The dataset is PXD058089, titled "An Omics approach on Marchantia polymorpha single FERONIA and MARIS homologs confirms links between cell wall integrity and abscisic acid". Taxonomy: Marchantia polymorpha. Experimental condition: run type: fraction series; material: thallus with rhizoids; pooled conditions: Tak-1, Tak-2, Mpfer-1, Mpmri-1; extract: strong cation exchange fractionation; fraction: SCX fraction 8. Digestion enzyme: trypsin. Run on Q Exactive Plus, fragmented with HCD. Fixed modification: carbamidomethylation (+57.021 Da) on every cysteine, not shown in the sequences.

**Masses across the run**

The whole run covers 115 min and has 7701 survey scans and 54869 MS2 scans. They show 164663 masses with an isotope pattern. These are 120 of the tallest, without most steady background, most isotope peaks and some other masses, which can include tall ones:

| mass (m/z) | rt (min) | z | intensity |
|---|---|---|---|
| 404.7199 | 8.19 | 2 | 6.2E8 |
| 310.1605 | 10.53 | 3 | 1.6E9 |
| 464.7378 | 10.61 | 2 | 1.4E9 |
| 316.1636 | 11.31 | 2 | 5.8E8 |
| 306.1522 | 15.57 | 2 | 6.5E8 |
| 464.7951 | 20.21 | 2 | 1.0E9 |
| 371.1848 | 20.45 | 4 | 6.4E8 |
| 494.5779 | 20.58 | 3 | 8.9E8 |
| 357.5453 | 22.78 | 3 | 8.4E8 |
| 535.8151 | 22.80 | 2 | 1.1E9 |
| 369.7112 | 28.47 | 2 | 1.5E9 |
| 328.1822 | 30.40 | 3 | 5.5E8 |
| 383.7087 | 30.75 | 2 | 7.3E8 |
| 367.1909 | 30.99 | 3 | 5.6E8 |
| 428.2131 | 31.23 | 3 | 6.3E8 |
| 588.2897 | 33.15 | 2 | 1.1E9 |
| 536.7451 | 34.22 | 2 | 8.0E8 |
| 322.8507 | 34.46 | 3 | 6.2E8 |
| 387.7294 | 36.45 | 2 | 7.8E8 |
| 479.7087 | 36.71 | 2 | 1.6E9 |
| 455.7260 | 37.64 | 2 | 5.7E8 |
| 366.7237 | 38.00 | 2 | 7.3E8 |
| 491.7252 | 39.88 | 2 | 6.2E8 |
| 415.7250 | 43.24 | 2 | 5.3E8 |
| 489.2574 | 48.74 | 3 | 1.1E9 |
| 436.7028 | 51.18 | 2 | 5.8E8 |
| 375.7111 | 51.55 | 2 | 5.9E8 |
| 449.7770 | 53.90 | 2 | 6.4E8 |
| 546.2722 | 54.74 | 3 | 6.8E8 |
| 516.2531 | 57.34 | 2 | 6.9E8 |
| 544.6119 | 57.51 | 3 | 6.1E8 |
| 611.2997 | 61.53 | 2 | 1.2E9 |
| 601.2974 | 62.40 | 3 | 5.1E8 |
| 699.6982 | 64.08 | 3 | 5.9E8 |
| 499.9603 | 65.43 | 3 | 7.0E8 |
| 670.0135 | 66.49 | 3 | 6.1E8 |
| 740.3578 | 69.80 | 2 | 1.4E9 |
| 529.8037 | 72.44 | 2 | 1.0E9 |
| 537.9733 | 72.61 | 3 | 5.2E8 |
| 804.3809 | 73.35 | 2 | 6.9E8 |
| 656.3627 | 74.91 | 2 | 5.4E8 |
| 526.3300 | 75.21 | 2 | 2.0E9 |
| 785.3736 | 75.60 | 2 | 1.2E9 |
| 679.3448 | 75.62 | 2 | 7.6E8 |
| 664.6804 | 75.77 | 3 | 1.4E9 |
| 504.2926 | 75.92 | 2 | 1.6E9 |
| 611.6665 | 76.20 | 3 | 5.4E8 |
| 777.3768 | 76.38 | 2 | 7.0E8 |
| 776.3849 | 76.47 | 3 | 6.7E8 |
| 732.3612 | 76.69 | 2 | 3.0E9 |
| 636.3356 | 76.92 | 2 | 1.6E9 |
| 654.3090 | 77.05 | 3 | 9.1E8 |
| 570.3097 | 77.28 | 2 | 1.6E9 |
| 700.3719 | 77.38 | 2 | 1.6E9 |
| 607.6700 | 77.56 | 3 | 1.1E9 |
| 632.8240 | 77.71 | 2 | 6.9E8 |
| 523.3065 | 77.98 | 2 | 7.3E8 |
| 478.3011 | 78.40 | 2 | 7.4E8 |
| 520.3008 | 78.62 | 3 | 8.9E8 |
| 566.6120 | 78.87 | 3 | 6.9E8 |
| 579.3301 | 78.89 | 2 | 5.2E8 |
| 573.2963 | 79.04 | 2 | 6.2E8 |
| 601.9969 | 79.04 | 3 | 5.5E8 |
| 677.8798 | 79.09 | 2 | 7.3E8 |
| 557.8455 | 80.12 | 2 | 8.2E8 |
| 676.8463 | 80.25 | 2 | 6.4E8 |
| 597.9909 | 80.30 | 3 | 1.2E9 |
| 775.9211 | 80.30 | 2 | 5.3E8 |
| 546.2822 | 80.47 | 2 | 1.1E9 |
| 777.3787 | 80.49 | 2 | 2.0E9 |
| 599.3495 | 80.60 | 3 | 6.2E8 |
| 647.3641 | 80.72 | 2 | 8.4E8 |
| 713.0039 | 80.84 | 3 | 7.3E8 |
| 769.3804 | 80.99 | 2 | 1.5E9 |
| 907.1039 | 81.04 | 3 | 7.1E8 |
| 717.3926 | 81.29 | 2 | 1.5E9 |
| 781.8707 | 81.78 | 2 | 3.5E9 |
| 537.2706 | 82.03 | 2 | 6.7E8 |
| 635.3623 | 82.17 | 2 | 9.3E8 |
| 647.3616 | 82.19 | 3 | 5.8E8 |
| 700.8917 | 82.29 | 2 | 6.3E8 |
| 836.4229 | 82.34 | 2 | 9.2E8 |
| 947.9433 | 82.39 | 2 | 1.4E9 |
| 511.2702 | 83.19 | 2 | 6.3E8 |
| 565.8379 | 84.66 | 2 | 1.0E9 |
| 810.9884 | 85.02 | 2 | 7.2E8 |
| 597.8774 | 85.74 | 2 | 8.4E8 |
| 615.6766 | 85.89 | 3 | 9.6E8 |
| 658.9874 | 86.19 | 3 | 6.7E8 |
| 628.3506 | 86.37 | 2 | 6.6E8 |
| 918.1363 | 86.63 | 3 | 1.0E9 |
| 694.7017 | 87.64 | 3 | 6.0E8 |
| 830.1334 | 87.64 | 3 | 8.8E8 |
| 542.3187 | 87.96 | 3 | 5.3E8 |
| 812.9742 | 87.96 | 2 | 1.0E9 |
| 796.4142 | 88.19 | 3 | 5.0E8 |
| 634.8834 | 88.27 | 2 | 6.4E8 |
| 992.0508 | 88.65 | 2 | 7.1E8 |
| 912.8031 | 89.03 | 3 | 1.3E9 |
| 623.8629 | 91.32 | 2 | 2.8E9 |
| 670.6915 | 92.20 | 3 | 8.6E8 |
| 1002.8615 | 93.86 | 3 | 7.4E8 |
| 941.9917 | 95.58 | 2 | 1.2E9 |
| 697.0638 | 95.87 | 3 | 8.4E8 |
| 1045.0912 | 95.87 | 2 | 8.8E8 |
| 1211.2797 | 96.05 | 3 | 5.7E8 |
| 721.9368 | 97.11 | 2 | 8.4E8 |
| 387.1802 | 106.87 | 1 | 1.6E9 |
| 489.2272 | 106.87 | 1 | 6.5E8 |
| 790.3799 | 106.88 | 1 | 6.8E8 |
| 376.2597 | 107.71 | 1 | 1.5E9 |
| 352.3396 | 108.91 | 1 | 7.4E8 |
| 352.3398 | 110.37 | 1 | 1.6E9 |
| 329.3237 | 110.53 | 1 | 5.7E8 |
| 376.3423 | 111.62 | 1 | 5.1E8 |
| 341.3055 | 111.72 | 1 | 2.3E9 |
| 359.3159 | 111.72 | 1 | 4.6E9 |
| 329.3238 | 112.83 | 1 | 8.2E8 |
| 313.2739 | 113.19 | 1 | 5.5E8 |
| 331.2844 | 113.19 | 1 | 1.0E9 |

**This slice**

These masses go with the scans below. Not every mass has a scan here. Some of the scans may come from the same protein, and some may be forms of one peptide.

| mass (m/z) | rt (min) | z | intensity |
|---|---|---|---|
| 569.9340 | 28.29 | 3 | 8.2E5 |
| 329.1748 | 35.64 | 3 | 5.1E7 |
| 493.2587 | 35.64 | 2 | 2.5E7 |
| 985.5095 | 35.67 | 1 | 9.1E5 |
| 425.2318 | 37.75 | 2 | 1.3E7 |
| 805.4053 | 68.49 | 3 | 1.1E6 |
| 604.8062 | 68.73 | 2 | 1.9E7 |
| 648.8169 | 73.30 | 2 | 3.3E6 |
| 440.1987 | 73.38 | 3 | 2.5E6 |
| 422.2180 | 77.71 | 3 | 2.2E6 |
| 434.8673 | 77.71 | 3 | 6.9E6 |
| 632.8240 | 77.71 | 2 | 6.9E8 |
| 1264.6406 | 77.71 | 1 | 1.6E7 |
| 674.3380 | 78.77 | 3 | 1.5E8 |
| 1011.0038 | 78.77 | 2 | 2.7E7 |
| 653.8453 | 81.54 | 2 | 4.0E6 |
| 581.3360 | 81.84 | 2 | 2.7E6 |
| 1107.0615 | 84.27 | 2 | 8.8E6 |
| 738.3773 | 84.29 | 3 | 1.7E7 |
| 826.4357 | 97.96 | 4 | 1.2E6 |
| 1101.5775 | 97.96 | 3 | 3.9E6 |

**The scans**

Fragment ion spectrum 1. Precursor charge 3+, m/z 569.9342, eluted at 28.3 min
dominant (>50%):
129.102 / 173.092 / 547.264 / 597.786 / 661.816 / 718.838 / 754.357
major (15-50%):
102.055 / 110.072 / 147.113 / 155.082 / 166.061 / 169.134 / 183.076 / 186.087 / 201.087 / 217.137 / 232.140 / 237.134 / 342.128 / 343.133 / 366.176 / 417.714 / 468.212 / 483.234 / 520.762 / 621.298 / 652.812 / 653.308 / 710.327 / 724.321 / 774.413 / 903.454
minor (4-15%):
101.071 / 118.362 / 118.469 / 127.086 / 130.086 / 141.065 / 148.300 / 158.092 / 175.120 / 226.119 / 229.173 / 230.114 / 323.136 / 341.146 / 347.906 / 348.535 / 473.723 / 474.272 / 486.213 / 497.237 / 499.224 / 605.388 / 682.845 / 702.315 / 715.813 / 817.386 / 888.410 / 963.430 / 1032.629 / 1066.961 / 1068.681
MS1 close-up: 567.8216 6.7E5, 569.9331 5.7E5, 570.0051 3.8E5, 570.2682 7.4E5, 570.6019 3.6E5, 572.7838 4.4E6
Match: EAANQTQMGRPYEGR
Assignment confidence: 99%
Peaks accounted for:
- 101.07: imm. Q
- 102.06: a1
- 158.09: y1-NH3
- 173.09: a2
- 175.12: y1
- 183.08: b2-H2O
- 186.09: internal AN
- 201.09: b2
- 230.11: internal QT
- 232.14: y2
- 417.71: y7++
- 483.23: y8++
- 547.26: y9++
- 597.79: y10++
- 621.30: y5
- 652.81: y11-H2O++
- 653.31: y11-NH3++
- 661.82: y11++
- 710.33: y12-NH3++
- 718.84: y12++
- 754.36: y13++
- 817.39: y7-NH3

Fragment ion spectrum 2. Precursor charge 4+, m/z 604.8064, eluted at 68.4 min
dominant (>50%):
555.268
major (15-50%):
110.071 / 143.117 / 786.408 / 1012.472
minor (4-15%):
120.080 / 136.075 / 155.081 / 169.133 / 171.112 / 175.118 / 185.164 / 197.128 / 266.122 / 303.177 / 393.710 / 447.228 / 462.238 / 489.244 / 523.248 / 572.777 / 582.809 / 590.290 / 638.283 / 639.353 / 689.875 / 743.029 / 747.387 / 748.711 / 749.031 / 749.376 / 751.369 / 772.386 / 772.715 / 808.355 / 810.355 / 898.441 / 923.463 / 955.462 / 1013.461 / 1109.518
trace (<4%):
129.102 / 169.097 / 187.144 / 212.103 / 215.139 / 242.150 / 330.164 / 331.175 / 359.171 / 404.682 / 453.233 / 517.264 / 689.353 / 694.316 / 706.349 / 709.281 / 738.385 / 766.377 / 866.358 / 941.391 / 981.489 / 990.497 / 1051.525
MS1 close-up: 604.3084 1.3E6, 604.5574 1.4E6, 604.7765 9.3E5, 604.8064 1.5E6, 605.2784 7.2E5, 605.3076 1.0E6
Match: VAAGHEENLDTLLQHPVTGEQR at M+2
Assignment confidence: 98%
Peaks accounted for:
- 110.07: imm. H
- 143.12: a2
- 169.13: internal PV-CO
- 171.11: b2
- 175.12: y1
- 187.14: internal TL-CO
- 197.13: internal PV
- 215.14: internal TL
- 242.15: b3
- 266.12: internal QH
- 303.18: y2
- 330.16: internal LDT
- 393.71: y7++
- 404.68: b8++
- 453.23: y8-H2O++
- 462.24: y8++
- 489.24: y4
- 517.26: y9-H2O++
- 582.81: y10++
- 590.29: y5
- 639.35: y11++
- 689.35: y6
- 689.88: y12++
- 694.32: b7
- 738.39: y13-H2O++
- 747.39: y13++
- 748.71: y20+++
- 772.39: y21+++
- 772.72: y21+++ M+1
- 786.41: y7
- 808.36: b8
- 923.46: y8
- 981.49: y17-NH3++
- 1051.53: y9

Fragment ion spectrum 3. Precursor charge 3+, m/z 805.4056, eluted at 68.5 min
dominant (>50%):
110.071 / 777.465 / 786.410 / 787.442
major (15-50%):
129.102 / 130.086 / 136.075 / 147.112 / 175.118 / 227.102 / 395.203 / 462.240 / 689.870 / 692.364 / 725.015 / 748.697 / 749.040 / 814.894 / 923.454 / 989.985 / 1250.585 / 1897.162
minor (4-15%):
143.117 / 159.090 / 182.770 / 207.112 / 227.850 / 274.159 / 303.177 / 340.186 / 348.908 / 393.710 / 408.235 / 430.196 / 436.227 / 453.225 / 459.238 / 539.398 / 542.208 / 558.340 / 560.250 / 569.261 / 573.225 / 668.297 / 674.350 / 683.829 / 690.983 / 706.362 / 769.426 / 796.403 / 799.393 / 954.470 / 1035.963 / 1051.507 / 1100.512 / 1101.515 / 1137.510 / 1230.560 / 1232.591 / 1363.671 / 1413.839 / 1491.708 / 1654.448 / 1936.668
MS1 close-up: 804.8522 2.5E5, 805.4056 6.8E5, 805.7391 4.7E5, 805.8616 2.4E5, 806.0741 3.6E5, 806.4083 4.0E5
Match: VAAGHEENLDTLLQHPVTGEQR
Assignment confidence: 90%
Peaks accounted for:
- 110.07: imm. H
- 143.12: a2
- 175.12: y1
- 303.18: y2
- 393.71: y7++
- 408.24: a5
- 436.23: b5
- 453.23: y8-H2O++
- 462.24: y8++
- 560.25: b11-H2O++
- 569.26: b11++
- 689.87: y12++
- 748.70: y20+++
- 786.41: y7
- 799.39: parent-H2O+++
- 814.89: b15++
- 923.45: y8
- 954.47: b18-H2O++
- 989.99: y17++
- 1051.51: y9
- 1137.51: b11
- 1232.59: b12-H2O
- 1250.59: b12
- 1363.67: b13
- 1491.71: b14

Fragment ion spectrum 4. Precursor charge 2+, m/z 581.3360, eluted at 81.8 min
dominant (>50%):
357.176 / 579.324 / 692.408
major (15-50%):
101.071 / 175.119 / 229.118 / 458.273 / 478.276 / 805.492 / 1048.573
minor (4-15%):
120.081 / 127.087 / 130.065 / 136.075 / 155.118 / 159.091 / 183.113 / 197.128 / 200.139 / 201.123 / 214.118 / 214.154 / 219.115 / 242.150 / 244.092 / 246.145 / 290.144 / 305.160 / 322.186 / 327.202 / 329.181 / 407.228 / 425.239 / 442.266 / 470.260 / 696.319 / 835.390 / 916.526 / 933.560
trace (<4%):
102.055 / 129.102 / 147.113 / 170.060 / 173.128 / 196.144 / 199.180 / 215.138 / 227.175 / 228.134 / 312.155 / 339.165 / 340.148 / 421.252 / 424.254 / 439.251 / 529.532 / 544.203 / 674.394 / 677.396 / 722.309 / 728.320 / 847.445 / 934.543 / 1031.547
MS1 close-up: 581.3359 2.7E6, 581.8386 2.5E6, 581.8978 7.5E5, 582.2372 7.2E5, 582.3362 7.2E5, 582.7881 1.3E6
Match: LDQILTGVFR
Assignment confidence: 99%
Peaks accounted for:
- 101.07: imm. Q
- 120.08: imm. F
- 175.12: y1
- 197.13: internal LT-H2O
- 199.18: internal IL-CO
- 201.12: a2
- 214.15: internal QI-CO
- 215.14: internal LT
- 227.18: internal IL
- 229.12: b2
- 242.15: internal QI
- 244.09: internal DQ
- 305.16: y2-NH3
- 322.19: y2
- 329.18: a3
- 339.17: b3-H2O
- 340.15: b3-NH3
- 357.18: b3
- 421.25: y3
- 442.27: a4
- 458.27: y8-H2O++
- 470.26: b4
- 478.28: y4
- 579.32: y5
- 674.39: y6-H2O
- 692.41: y6
- 805.49: y7
- 916.53: y8-NH3
- 1031.55: y9-NH3
- 1048.57: y9

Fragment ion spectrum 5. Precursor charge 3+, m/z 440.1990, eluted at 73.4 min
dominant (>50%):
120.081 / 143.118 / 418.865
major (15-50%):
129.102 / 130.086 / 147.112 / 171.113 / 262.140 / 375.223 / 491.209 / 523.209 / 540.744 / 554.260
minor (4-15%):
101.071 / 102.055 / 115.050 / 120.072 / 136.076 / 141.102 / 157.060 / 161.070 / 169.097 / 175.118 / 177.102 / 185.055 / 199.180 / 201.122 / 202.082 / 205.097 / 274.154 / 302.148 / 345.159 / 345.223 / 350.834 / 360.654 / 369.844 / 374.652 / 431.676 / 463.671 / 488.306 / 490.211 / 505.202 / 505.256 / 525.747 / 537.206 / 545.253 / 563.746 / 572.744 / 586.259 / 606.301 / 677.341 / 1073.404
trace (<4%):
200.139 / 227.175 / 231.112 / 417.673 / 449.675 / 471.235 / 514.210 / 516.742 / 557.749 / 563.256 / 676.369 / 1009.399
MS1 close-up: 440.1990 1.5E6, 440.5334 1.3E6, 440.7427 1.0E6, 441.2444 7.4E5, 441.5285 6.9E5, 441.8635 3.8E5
Match: FGPM(+15.99)VPEGGFVK with a calcium ion in place of two protons (+37.947 Da); the site is not settled
Assignment confidence: 35%
Peaks accounted for:
- 120.08: imm. F
- 129.10: y1-H2O
- 130.09: y1-NH3
- 147.11: y1
- 177.10: a2
- 205.10: b2
- 274.15: a3
- 302.15: b3
- 418.87: parent-CH4SO+++
- 525.75: y10-CH4SO++
- 554.26: y11-CH4SO++
- 557.75: y10++
- 586.26: y11++
- 1073.40: b10

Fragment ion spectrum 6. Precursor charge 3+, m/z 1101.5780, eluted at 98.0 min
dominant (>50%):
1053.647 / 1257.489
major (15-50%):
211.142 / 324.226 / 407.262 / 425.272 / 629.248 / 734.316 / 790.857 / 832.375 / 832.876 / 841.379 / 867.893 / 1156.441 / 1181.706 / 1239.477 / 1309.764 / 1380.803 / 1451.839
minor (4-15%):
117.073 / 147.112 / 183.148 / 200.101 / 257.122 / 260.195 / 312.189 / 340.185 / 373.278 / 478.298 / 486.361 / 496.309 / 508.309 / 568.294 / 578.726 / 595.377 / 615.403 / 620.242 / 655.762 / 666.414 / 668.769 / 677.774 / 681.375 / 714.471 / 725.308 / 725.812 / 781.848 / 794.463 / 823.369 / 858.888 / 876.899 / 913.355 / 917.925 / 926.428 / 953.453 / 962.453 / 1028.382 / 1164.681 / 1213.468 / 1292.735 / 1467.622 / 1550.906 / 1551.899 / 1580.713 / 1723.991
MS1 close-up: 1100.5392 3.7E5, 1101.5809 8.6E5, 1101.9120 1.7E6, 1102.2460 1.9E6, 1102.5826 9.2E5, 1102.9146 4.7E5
Match: HADANSSTEDGATPLLTAVAAQQPEIVELLIK
Assignment confidence: 99%
Peaks accounted for:
- 147.11: y1
- 183.15: internal PL-CO
- 200.10: internal AQ
- 211.14: internal PL
- 257.12: internal QQ
- 260.20: y2
- 312.19: internal TPL
- 324.23: internal PLL
- 340.19: internal PEI
- 373.28: y3
- 425.27: internal TPLL
- 486.36: y4
- 496.31: internal PLLTA
- 568.29: internal PEIVE
- 578.73: b12++
- 595.38: internal PLLTAV
- 615.40: y5
- 620.24: b13-H2O++
- 629.25: b13++
- 668.77: b14-H2O++
- 677.77: b14++
- 681.38: internal PEIVEL
- 714.47: y6
- 725.31: b15-H2O++
- 725.81: b15-H2O++ M+1
- 734.32: b15++
- 781.85: b16-H2O++
- 790.86: b16++
- 832.38: b17-H2O++
- 832.88: b17-H2O++ M+1
- 841.38: b17++
- 867.89: b18-H2O++
- 876.90: b18++
- 913.36: b9
- 917.93: b19-NH3++
- 926.43: b19++
- 1028.38: b10
- 1053.65: y9
- 1156.44: b12
- 1164.68: y10-NH3
- 1181.71: y10
- 1239.48: b13-H2O
- 1257.49: b13
- 1292.74: y11-NH3
- 1309.76: y11
- 1380.80: y12
- 1451.84: y13
- 1467.62: b15
- 1550.91: y14
- 1551.90: y14 M+1
- 1580.71: b16

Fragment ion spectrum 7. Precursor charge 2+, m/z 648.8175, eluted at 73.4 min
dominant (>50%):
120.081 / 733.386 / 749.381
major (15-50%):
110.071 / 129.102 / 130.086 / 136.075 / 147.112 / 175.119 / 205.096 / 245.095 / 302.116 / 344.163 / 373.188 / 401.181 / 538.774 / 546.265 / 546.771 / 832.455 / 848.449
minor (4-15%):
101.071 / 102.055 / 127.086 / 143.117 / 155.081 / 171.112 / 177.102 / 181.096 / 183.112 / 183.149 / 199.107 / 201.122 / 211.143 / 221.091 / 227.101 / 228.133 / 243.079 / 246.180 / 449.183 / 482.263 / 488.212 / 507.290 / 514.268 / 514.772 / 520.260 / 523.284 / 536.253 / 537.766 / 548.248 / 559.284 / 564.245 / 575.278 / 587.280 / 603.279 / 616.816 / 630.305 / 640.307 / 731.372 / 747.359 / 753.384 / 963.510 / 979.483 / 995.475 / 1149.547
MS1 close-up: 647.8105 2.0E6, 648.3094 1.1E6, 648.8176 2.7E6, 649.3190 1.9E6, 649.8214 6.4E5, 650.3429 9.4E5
Match: FGPM(+15.99)VP(+15.99)EGGFVK
Assignment confidence: 60%
Peaks accounted for:
- 102.06: imm. E
- 120.08: imm. F
- 129.10: y1-H2O
- 130.09: y1-NH3
- 147.11: y1
- 177.10: a2
- 205.10: b2
- 246.18: y2
- 302.12: internal GPM(+15.99)
- 344.16: internal PM(+15.99)V
- 401.18: internal GPM(+15.99)V
- 449.18: b4
- 507.29: y5
- 514.77: y10-CH4SO++
- 520.26: a5
- 537.77: y10-H2O++
- 546.77: y10++
- 548.25: b5
- 575.28: y11++
- 603.28: internal P(+15.99)EGGFV
- 616.82: parent-CH4SO++
- 640.31: parent-NH3++
- 731.37: y7-H2O
- 749.38: y7
- 848.45: y8
- 995.48: y9
- 1149.55: y11

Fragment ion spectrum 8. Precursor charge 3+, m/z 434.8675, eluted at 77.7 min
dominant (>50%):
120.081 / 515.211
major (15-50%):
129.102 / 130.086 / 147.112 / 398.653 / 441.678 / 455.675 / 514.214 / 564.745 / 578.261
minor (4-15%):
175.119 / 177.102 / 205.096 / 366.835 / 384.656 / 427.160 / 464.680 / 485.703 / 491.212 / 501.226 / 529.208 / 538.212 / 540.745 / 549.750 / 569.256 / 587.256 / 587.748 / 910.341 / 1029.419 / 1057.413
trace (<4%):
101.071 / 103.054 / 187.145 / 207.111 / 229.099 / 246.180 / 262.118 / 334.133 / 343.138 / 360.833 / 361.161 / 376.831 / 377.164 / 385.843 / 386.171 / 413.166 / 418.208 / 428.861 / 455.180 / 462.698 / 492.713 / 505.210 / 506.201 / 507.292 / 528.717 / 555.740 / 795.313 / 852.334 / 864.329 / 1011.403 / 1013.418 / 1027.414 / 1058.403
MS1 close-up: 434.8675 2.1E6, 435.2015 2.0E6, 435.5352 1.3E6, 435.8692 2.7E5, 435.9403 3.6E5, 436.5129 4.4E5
Match: FGPMVPEGGFVK + a calcium ion in place of two protons (+37.947 Da) (site open)
Assignment confidence: 90%
Peaks accounted for:
- 120.08: imm. F
- 129.10: y1-H2O
- 130.09: y1-NH3
- 147.11: y1
- 177.10: a2
- 205.10: b2
- 229.10: internal PM
- 246.18: y2
- 262.12: internal GGF
- 366.84: y10+++
- 377.16: y7-H2O++
- 385.84: y11+++
- 386.17: y7++
- 428.86: parent-H2O+++
- 492.71: y9-NH3++
- 501.23: y9++
- 507.29: y5
- 540.75: y10-H2O++
- 549.75: y10++
- 569.26: y11-H2O++
- 578.26: y11++
- 910.34: b9
- 1029.42: a10
- 1057.41: b10

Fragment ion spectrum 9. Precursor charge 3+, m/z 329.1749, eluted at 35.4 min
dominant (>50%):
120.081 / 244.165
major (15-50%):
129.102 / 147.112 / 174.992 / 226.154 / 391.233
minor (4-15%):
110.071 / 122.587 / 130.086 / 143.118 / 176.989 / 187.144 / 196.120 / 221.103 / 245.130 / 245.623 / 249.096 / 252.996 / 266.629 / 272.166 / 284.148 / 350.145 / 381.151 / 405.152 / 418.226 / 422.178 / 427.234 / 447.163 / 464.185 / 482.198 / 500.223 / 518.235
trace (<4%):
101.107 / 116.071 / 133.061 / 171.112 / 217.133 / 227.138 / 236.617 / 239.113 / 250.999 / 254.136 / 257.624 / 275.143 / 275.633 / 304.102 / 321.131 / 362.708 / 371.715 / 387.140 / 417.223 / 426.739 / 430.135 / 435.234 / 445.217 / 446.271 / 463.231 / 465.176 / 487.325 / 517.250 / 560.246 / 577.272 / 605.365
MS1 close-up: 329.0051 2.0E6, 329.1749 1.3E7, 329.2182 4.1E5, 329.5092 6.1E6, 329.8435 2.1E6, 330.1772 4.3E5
Match: DQHTIFPK
Assignment confidence: 99%
Peaks accounted for:
- 101.11: imm. K
- 110.07: imm. H
- 120.08: imm. F
- 122.59: y2++
- 129.10: y1-H2O
- 130.09: y1-NH3
- 147.11: y1
- 196.12: y3++
- 217.13: internal FP-CO
- 221.10: internal HT-H2O
- 226.15: y2-H2O
- 227.14: y2-NH3
- 239.11: internal HT
- 244.17: y2
- 245.13: internal FP
- 362.71: y6-H2O++
- 371.72: y6++
- 381.15: b3
- 391.23: y3
- 426.74: y7-H2O++
- 427.23: y7-NH3++
- 464.19: b4-H2O
- 465.18: b4-NH3
- 482.20: b4
- 577.27: b5-H2O
- 605.37: y5

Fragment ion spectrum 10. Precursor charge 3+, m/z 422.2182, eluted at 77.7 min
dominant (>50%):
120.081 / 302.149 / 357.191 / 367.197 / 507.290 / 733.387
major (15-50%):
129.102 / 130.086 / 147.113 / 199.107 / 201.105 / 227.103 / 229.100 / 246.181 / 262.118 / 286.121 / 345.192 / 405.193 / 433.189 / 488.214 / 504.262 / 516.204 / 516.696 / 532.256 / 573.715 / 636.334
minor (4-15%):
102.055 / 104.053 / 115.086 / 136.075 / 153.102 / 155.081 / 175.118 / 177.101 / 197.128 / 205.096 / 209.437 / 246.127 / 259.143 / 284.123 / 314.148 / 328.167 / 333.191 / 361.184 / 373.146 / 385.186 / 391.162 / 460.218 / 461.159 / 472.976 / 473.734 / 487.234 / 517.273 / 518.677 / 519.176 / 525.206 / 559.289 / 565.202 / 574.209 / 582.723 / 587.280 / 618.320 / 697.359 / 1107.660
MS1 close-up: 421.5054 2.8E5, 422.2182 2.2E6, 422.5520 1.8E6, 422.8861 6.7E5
Compared with scan 8, the neutral mass is about 37.95 Da lighter. The peaks in common include that scan's b2, y1, y2 and y5. Shifted by that mass, divided by the ion's charge: scan 8's y7++ to 367.20, y11++ to 559.29.
Match: FGPMVPEGGFVK
Assignment confidence: 99%
Peaks accounted for:
- 102.06: imm. E
- 104.05: imm. M
- 120.08: imm. F
- 129.10: y1-H2O
- 130.09: y1-NH3
- 147.11: y1
- 155.08: internal GP
- 177.10: a2
- 197.13: y3++
- 199.11: internal PE-CO
- 201.11: internal PM-CO
- 205.10: b2
- 227.10: internal PE
- 229.10: internal PM
- 246.18: y2
- 262.12: internal GGF
- 284.12: internal PEG
- 286.12: internal GPM
- 302.15: b3
- 328.17: internal PMV
- 361.18: internal GGFV
- 367.20: y7++
- 391.16: internal EGGF
- 405.19: a4
- 433.19: b4
- 473.73: y9-NH3++
- 488.21: internal PEGGF
- 504.26: a5
- 507.29: y5
- 532.26: b5
- 559.29: y11++
- 587.28: internal PEGGFV
- 618.32: y6-H2O
- 636.33: y6
- 733.39: y7

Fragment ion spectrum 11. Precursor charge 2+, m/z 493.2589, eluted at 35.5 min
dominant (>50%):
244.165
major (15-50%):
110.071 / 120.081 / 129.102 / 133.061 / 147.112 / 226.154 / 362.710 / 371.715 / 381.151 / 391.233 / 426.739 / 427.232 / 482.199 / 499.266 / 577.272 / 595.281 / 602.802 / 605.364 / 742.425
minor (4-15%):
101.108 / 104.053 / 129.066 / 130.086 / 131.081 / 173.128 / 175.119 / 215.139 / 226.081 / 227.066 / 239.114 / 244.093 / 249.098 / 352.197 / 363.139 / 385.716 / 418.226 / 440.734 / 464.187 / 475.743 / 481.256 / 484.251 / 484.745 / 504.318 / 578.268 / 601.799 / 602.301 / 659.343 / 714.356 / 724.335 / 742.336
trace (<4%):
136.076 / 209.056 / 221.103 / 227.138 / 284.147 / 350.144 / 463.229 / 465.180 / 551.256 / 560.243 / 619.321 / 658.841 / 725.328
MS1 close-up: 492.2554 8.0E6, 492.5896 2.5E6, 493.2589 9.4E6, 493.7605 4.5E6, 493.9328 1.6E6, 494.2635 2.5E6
The same neutral mass as scan 9, at another charge and at about the same time. Recurring here: scan 9's b3, b4, y1, y2, y3, y5 and y6++.
Match: DQHTIFPK
Assignment confidence: 99%
Peaks accounted for:
- 101.11: imm. K
- 110.07: imm. H
- 120.08: imm. F
- 129.10: y1-H2O
- 130.09: y1-NH3
- 147.11: y1
- 215.14: internal TI
- 221.10: internal HT-H2O
- 226.08: b2-H2O
- 226.15: y2-H2O
- 227.07: b2-NH3
- 227.14: y2-NH3
- 239.11: internal HT
- 244.09: b2
- 244.17: y2
- 352.20: internal HTI
- 362.71: y6-H2O++
- 363.14: b3-H2O
- 371.72: y6++
- 381.15: b3
- 391.23: y3
- 426.74: y7-H2O++
- 427.23: y7-NH3++
- 464.19: b4-H2O
- 482.20: b4
- 484.25: parent-H2O++
- 484.75: parent-NH3++
- 499.27: internal HTIF
- 504.32: y4
- 577.27: b5-H2O
- 595.28: b5
- 605.36: y5
- 724.34: b6-H2O
- 725.33: b6-NH3
- 742.43: y6

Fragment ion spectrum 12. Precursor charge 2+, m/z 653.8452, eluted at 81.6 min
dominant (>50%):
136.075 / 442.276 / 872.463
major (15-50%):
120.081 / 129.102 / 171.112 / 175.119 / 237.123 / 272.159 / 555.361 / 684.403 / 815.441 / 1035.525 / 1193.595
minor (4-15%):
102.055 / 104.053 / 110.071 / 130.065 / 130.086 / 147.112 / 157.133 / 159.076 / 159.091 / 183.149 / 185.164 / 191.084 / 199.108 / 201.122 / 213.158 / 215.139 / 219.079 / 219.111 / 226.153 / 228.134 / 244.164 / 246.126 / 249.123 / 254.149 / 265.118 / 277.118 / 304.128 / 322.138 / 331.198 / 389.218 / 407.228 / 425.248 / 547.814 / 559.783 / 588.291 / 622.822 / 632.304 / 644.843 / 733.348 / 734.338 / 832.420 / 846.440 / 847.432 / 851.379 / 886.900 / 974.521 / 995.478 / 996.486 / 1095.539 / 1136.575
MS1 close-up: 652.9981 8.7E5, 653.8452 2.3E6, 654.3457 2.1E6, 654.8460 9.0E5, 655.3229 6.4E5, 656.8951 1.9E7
Match: IGTYGMEIPGLR
Assignment confidence: 99%
Peaks accounted for:
- 102.06: imm. E
- 104.05: imm. M
- 136.08: imm. Y
- 159.08: internal GT
- 171.11: b2
- 175.12: y1
- 237.12: internal TY-CO
- 244.16: a3
- 254.15: b3-H2O
- 265.12: internal TY
- 272.16: b3
- 304.13: internal GTY-H2O
- 322.14: internal GTY
- 425.25: y4-NH3
- 442.28: y4
- 555.36: y5
- 559.78: y10-H2O++
- 588.29: y11-H2O++
- 644.84: parent-H2O++
- 684.40: y6
- 815.44: y7
- 872.46: y8
- 1035.53: y9
- 1136.58: y10
- 1193.60: y11

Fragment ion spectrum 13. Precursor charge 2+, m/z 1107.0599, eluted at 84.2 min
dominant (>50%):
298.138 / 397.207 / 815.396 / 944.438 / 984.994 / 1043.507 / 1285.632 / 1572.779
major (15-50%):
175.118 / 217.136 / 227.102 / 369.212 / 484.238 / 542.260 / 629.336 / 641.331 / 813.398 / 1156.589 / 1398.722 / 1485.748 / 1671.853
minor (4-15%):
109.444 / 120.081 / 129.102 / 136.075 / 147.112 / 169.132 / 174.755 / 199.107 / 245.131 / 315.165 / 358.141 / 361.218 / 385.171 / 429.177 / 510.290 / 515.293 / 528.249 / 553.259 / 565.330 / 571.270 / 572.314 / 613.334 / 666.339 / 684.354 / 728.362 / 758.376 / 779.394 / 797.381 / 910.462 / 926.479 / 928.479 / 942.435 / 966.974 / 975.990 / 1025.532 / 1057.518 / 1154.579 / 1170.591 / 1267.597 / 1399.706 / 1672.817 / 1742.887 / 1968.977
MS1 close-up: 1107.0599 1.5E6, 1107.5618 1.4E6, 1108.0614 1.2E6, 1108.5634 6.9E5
Match: IMPEAVSSIEIVEGEGGPGSVR
Assignment confidence: 99%
Peaks accounted for:
- 175.12: y1
- 199.11: internal PE-CO
- 217.14: a2
- 227.10: internal PE
- 245.13: b2
- 298.14: internal PEA
- 358.14: internal MPE
- 361.22: y3
- 397.21: internal PEAV
- 429.18: internal MPEA
- 484.24: internal PEAVS
- 515.29: y5
- 542.26: b5
- 571.27: internal PEAVSS
- 572.31: y6
- 613.33: a6
- 629.34: y7
- 641.33: b6
- 728.36: b7
- 758.38: y8
- 797.38: b8-H2O
- 815.40: b8
- 910.46: b9-H2O
- 928.48: b9
- 944.44: y10
- 975.99: y20-H2O++
- 984.99: y20++
- 1043.51: y11
- 1057.52: b10
- 1156.59: y12
- 1285.63: y13
- 1398.72: b13
- 1485.75: y15
- 1572.78: y16
- 1671.85: y17
- 1742.89: y18
- 1968.98: y20

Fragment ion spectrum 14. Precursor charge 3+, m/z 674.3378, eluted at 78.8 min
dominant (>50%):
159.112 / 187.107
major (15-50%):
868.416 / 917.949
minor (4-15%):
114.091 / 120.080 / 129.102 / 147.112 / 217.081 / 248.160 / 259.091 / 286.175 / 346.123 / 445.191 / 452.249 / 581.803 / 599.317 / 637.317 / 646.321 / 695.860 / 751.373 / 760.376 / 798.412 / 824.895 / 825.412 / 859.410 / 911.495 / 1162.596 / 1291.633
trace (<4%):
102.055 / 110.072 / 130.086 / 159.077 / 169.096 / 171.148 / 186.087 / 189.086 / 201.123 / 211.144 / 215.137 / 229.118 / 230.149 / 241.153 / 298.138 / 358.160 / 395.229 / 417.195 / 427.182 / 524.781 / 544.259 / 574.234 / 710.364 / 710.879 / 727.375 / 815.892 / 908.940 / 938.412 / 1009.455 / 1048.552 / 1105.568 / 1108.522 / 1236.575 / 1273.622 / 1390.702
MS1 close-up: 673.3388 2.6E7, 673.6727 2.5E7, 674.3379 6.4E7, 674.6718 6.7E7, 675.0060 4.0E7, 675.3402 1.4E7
Match: SVVSEEVEGGHLAQFGFTK
Assignment confidence: 99%
Peaks accounted for:
- 102.06: imm. E
- 110.07: imm. H
- 120.08: imm. F
- 129.10: y1-H2O
- 130.09: y1-NH3
- 147.11: y1
- 159.11: a2
- 169.10: b2-H2O
- 187.11: b2
- 189.09: internal SE-CO
- 201.12: internal EV-CO
- 217.08: internal SE
- 229.12: internal EV
- 230.15: y2-H2O
- 248.16: y2
- 259.09: internal EE
- 286.18: b3
- 346.12: internal SEE
- 358.16: internal EEV
- 395.23: y3
- 445.19: internal VSEE
- 452.25: y4
- 524.78: y9++
- 581.80: y11++
- 599.32: y5
- 637.32: y12-H2O++
- 646.32: y12++
- 695.86: y13++
- 727.38: y6
- 751.37: y14-H2O++
- 760.38: y14++
- 798.41: y7
- 815.89: y15-H2O++
- 824.90: y15++
- 868.42: y16++
- 908.94: y17-H2O++
- 911.50: y8
- 917.95: y17++
- 1048.55: y9
- 1105.57: y10
- 1162.60: y11
- 1273.62: y12-H2O
- 1291.63: y12
- 1390.70: y13

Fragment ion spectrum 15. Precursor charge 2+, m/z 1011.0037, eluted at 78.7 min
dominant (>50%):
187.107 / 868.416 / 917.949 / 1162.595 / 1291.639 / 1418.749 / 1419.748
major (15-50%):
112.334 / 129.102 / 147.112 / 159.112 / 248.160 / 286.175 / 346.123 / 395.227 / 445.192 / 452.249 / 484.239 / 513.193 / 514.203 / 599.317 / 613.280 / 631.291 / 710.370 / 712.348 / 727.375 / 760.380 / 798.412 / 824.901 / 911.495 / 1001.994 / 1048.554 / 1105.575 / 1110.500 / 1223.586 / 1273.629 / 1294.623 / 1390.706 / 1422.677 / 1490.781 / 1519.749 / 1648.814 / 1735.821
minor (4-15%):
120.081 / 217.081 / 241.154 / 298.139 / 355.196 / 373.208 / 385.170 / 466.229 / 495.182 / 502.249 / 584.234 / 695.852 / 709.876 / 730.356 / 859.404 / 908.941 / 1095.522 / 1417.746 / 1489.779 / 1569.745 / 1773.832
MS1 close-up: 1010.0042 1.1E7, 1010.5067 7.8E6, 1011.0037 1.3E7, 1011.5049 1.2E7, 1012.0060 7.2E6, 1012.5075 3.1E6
Same neutral mass as scan 14, in a different charge state and at about the same time. Shared peaks include scan 14's y11, y12, y13, y13++, y14++, y15++, y16++ and y17++.
Match: SVVSEEVEGGHLAQFGFTK
Assignment confidence: 99%
Peaks accounted for:
- 120.08: imm. F
- 129.10: y1-H2O
- 147.11: y1
- 159.11: a2
- 187.11: b2
- 217.08: internal SE
- 248.16: y2
- 286.18: b3
- 346.12: internal SEE
- 355.20: b4-H2O
- 373.21: b4
- 395.23: y3
- 445.19: internal VSEE
- 452.25: y4
- 484.24: b5-H2O
- 502.25: b5
- 599.32: y5
- 613.28: b6-H2O
- 631.29: b6
- 695.85: y13++
- 712.35: b7-H2O
- 727.38: y6
- 730.36: b7
- 760.38: y14++
- 798.41: y7
- 824.90: y15++
- 859.40: b8
- 868.42: y16++
- 908.94: y17-H2O++
- 911.50: y8
- 917.95: y17++
- 1001.99: parent-H2O++
- 1048.55: y9
- 1105.58: y10
- 1110.50: b11
- 1162.60: y11
- 1223.59: b12
- 1273.63: y12-H2O
- 1291.64: y12
- 1294.62: b13
- 1390.71: y13
- 1422.68: b14
- 1519.75: y14
- 1569.75: b15
- 1735.82: y16
- 1773.83: b17

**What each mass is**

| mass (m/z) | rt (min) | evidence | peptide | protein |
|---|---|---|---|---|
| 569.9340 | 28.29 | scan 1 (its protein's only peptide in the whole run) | EAANQTQMGRPYEGR | UBA domain-containing protein (A0A176VLG1) (rests on one peptide) |
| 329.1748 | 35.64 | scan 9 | DQHTIFPK | Bet v I/Major latex protein domain-containing protein (A0A176VUB5) |
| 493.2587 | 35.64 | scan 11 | DQHTIFPK | Bet v I/Major latex protein domain-containing protein (A0A176VUB5) |
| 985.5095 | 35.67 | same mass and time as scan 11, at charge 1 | DQHTIFPK | Bet v I/Major latex protein domain-containing protein (A0A176VUB5) |
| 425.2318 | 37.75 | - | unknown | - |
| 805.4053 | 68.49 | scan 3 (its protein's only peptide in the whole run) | VAAGHEENLDTLLQHPVTGEQR | EamA domain-containing protein (A0A176WN10) (rests on one peptide) |
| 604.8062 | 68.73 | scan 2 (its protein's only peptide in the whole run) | VAAGHEENLDTLLQHPVTGEQR at M+2 | EamA domain-containing protein (A0A176WN10) (rests on one peptide) |
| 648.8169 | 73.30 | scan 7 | FGPM(+15.99)VP(+15.99)EGGFVK (uncertain) | Bet v I/Major latex protein domain-containing protein (A0A176VUB5), if the peptide is right |
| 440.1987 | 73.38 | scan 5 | FGPM(+15.99)VPEGGFVK + a calcium ion in place of two protons (+37.947 Da) (site open) (only a guess) | Bet v I/Major latex protein domain-containing protein (A0A176VUB5), if the peptide is right |
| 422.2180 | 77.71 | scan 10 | FGPMVPEGGFVK | Bet v I/Major latex protein domain-containing protein (A0A176VUB5) |
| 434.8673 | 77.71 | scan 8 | FGPMVPEGGFVK and a calcium ion in place of two protons (+37.947 Da), position not fixed by the fragments | Bet v I/Major latex protein domain-containing protein (A0A176VUB5) |
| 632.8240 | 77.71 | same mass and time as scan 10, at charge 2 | FGPMVPEGGFVK | Bet v I/Major latex protein domain-containing protein (A0A176VUB5) |
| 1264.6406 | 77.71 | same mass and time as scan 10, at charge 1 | FGPMVPEGGFVK | Bet v I/Major latex protein domain-containing protein (A0A176VUB5) |
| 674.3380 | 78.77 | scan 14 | SVVSEEVEGGHLAQFGFTK | Bet v I/Major latex protein domain-containing protein (A0A176VUB5) |
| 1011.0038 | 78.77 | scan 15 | SVVSEEVEGGHLAQFGFTK | Bet v I/Major latex protein domain-containing protein (A0A176VUB5) |
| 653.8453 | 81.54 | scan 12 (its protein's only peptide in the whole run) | IGTYGMEIPGLR | Protein phosphatase methylesterase 1 (A0AAF6AWV5) (rests on one peptide) |
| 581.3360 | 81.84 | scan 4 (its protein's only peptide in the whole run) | LDQILTGVFR | MED6 (rests on one peptide) |
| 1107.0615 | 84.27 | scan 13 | IMPEAVSSIEIVEGEGGPGSVR | a variant or close relative of Bet v I/Major latex protein domain-containing protein (A0A176VUB5) |
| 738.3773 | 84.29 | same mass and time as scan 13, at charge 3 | IMPEAVSSIEIVEGEGGPGSVR | a variant or close relative of Bet v I/Major latex protein domain-containing protein (A0A176VUB5) |
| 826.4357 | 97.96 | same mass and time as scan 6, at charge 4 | HADANSSTEDGATPLLTAVAAQQPEIVELLIK | Serine/threonine-protein kinase BSK1-like TPR repeats domain-containing protein (A0A2R6X9G3) |
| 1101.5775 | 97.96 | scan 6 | HADANSSTEDGATPLLTAVAAQQPEIVELLIK | Serine/threonine-protein kinase BSK1-like TPR repeats domain-containing protein (A0A2R6X9G3) |

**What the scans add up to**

- Scans 8, 9, 10, 11, 13, 14 and 15: 4 peptides of Bet v I/Major latex protein domain-containing protein (AXG93_4776s1190, A0A176VUB5) or of its close relatives. Scans 5 and 7 may belong here too.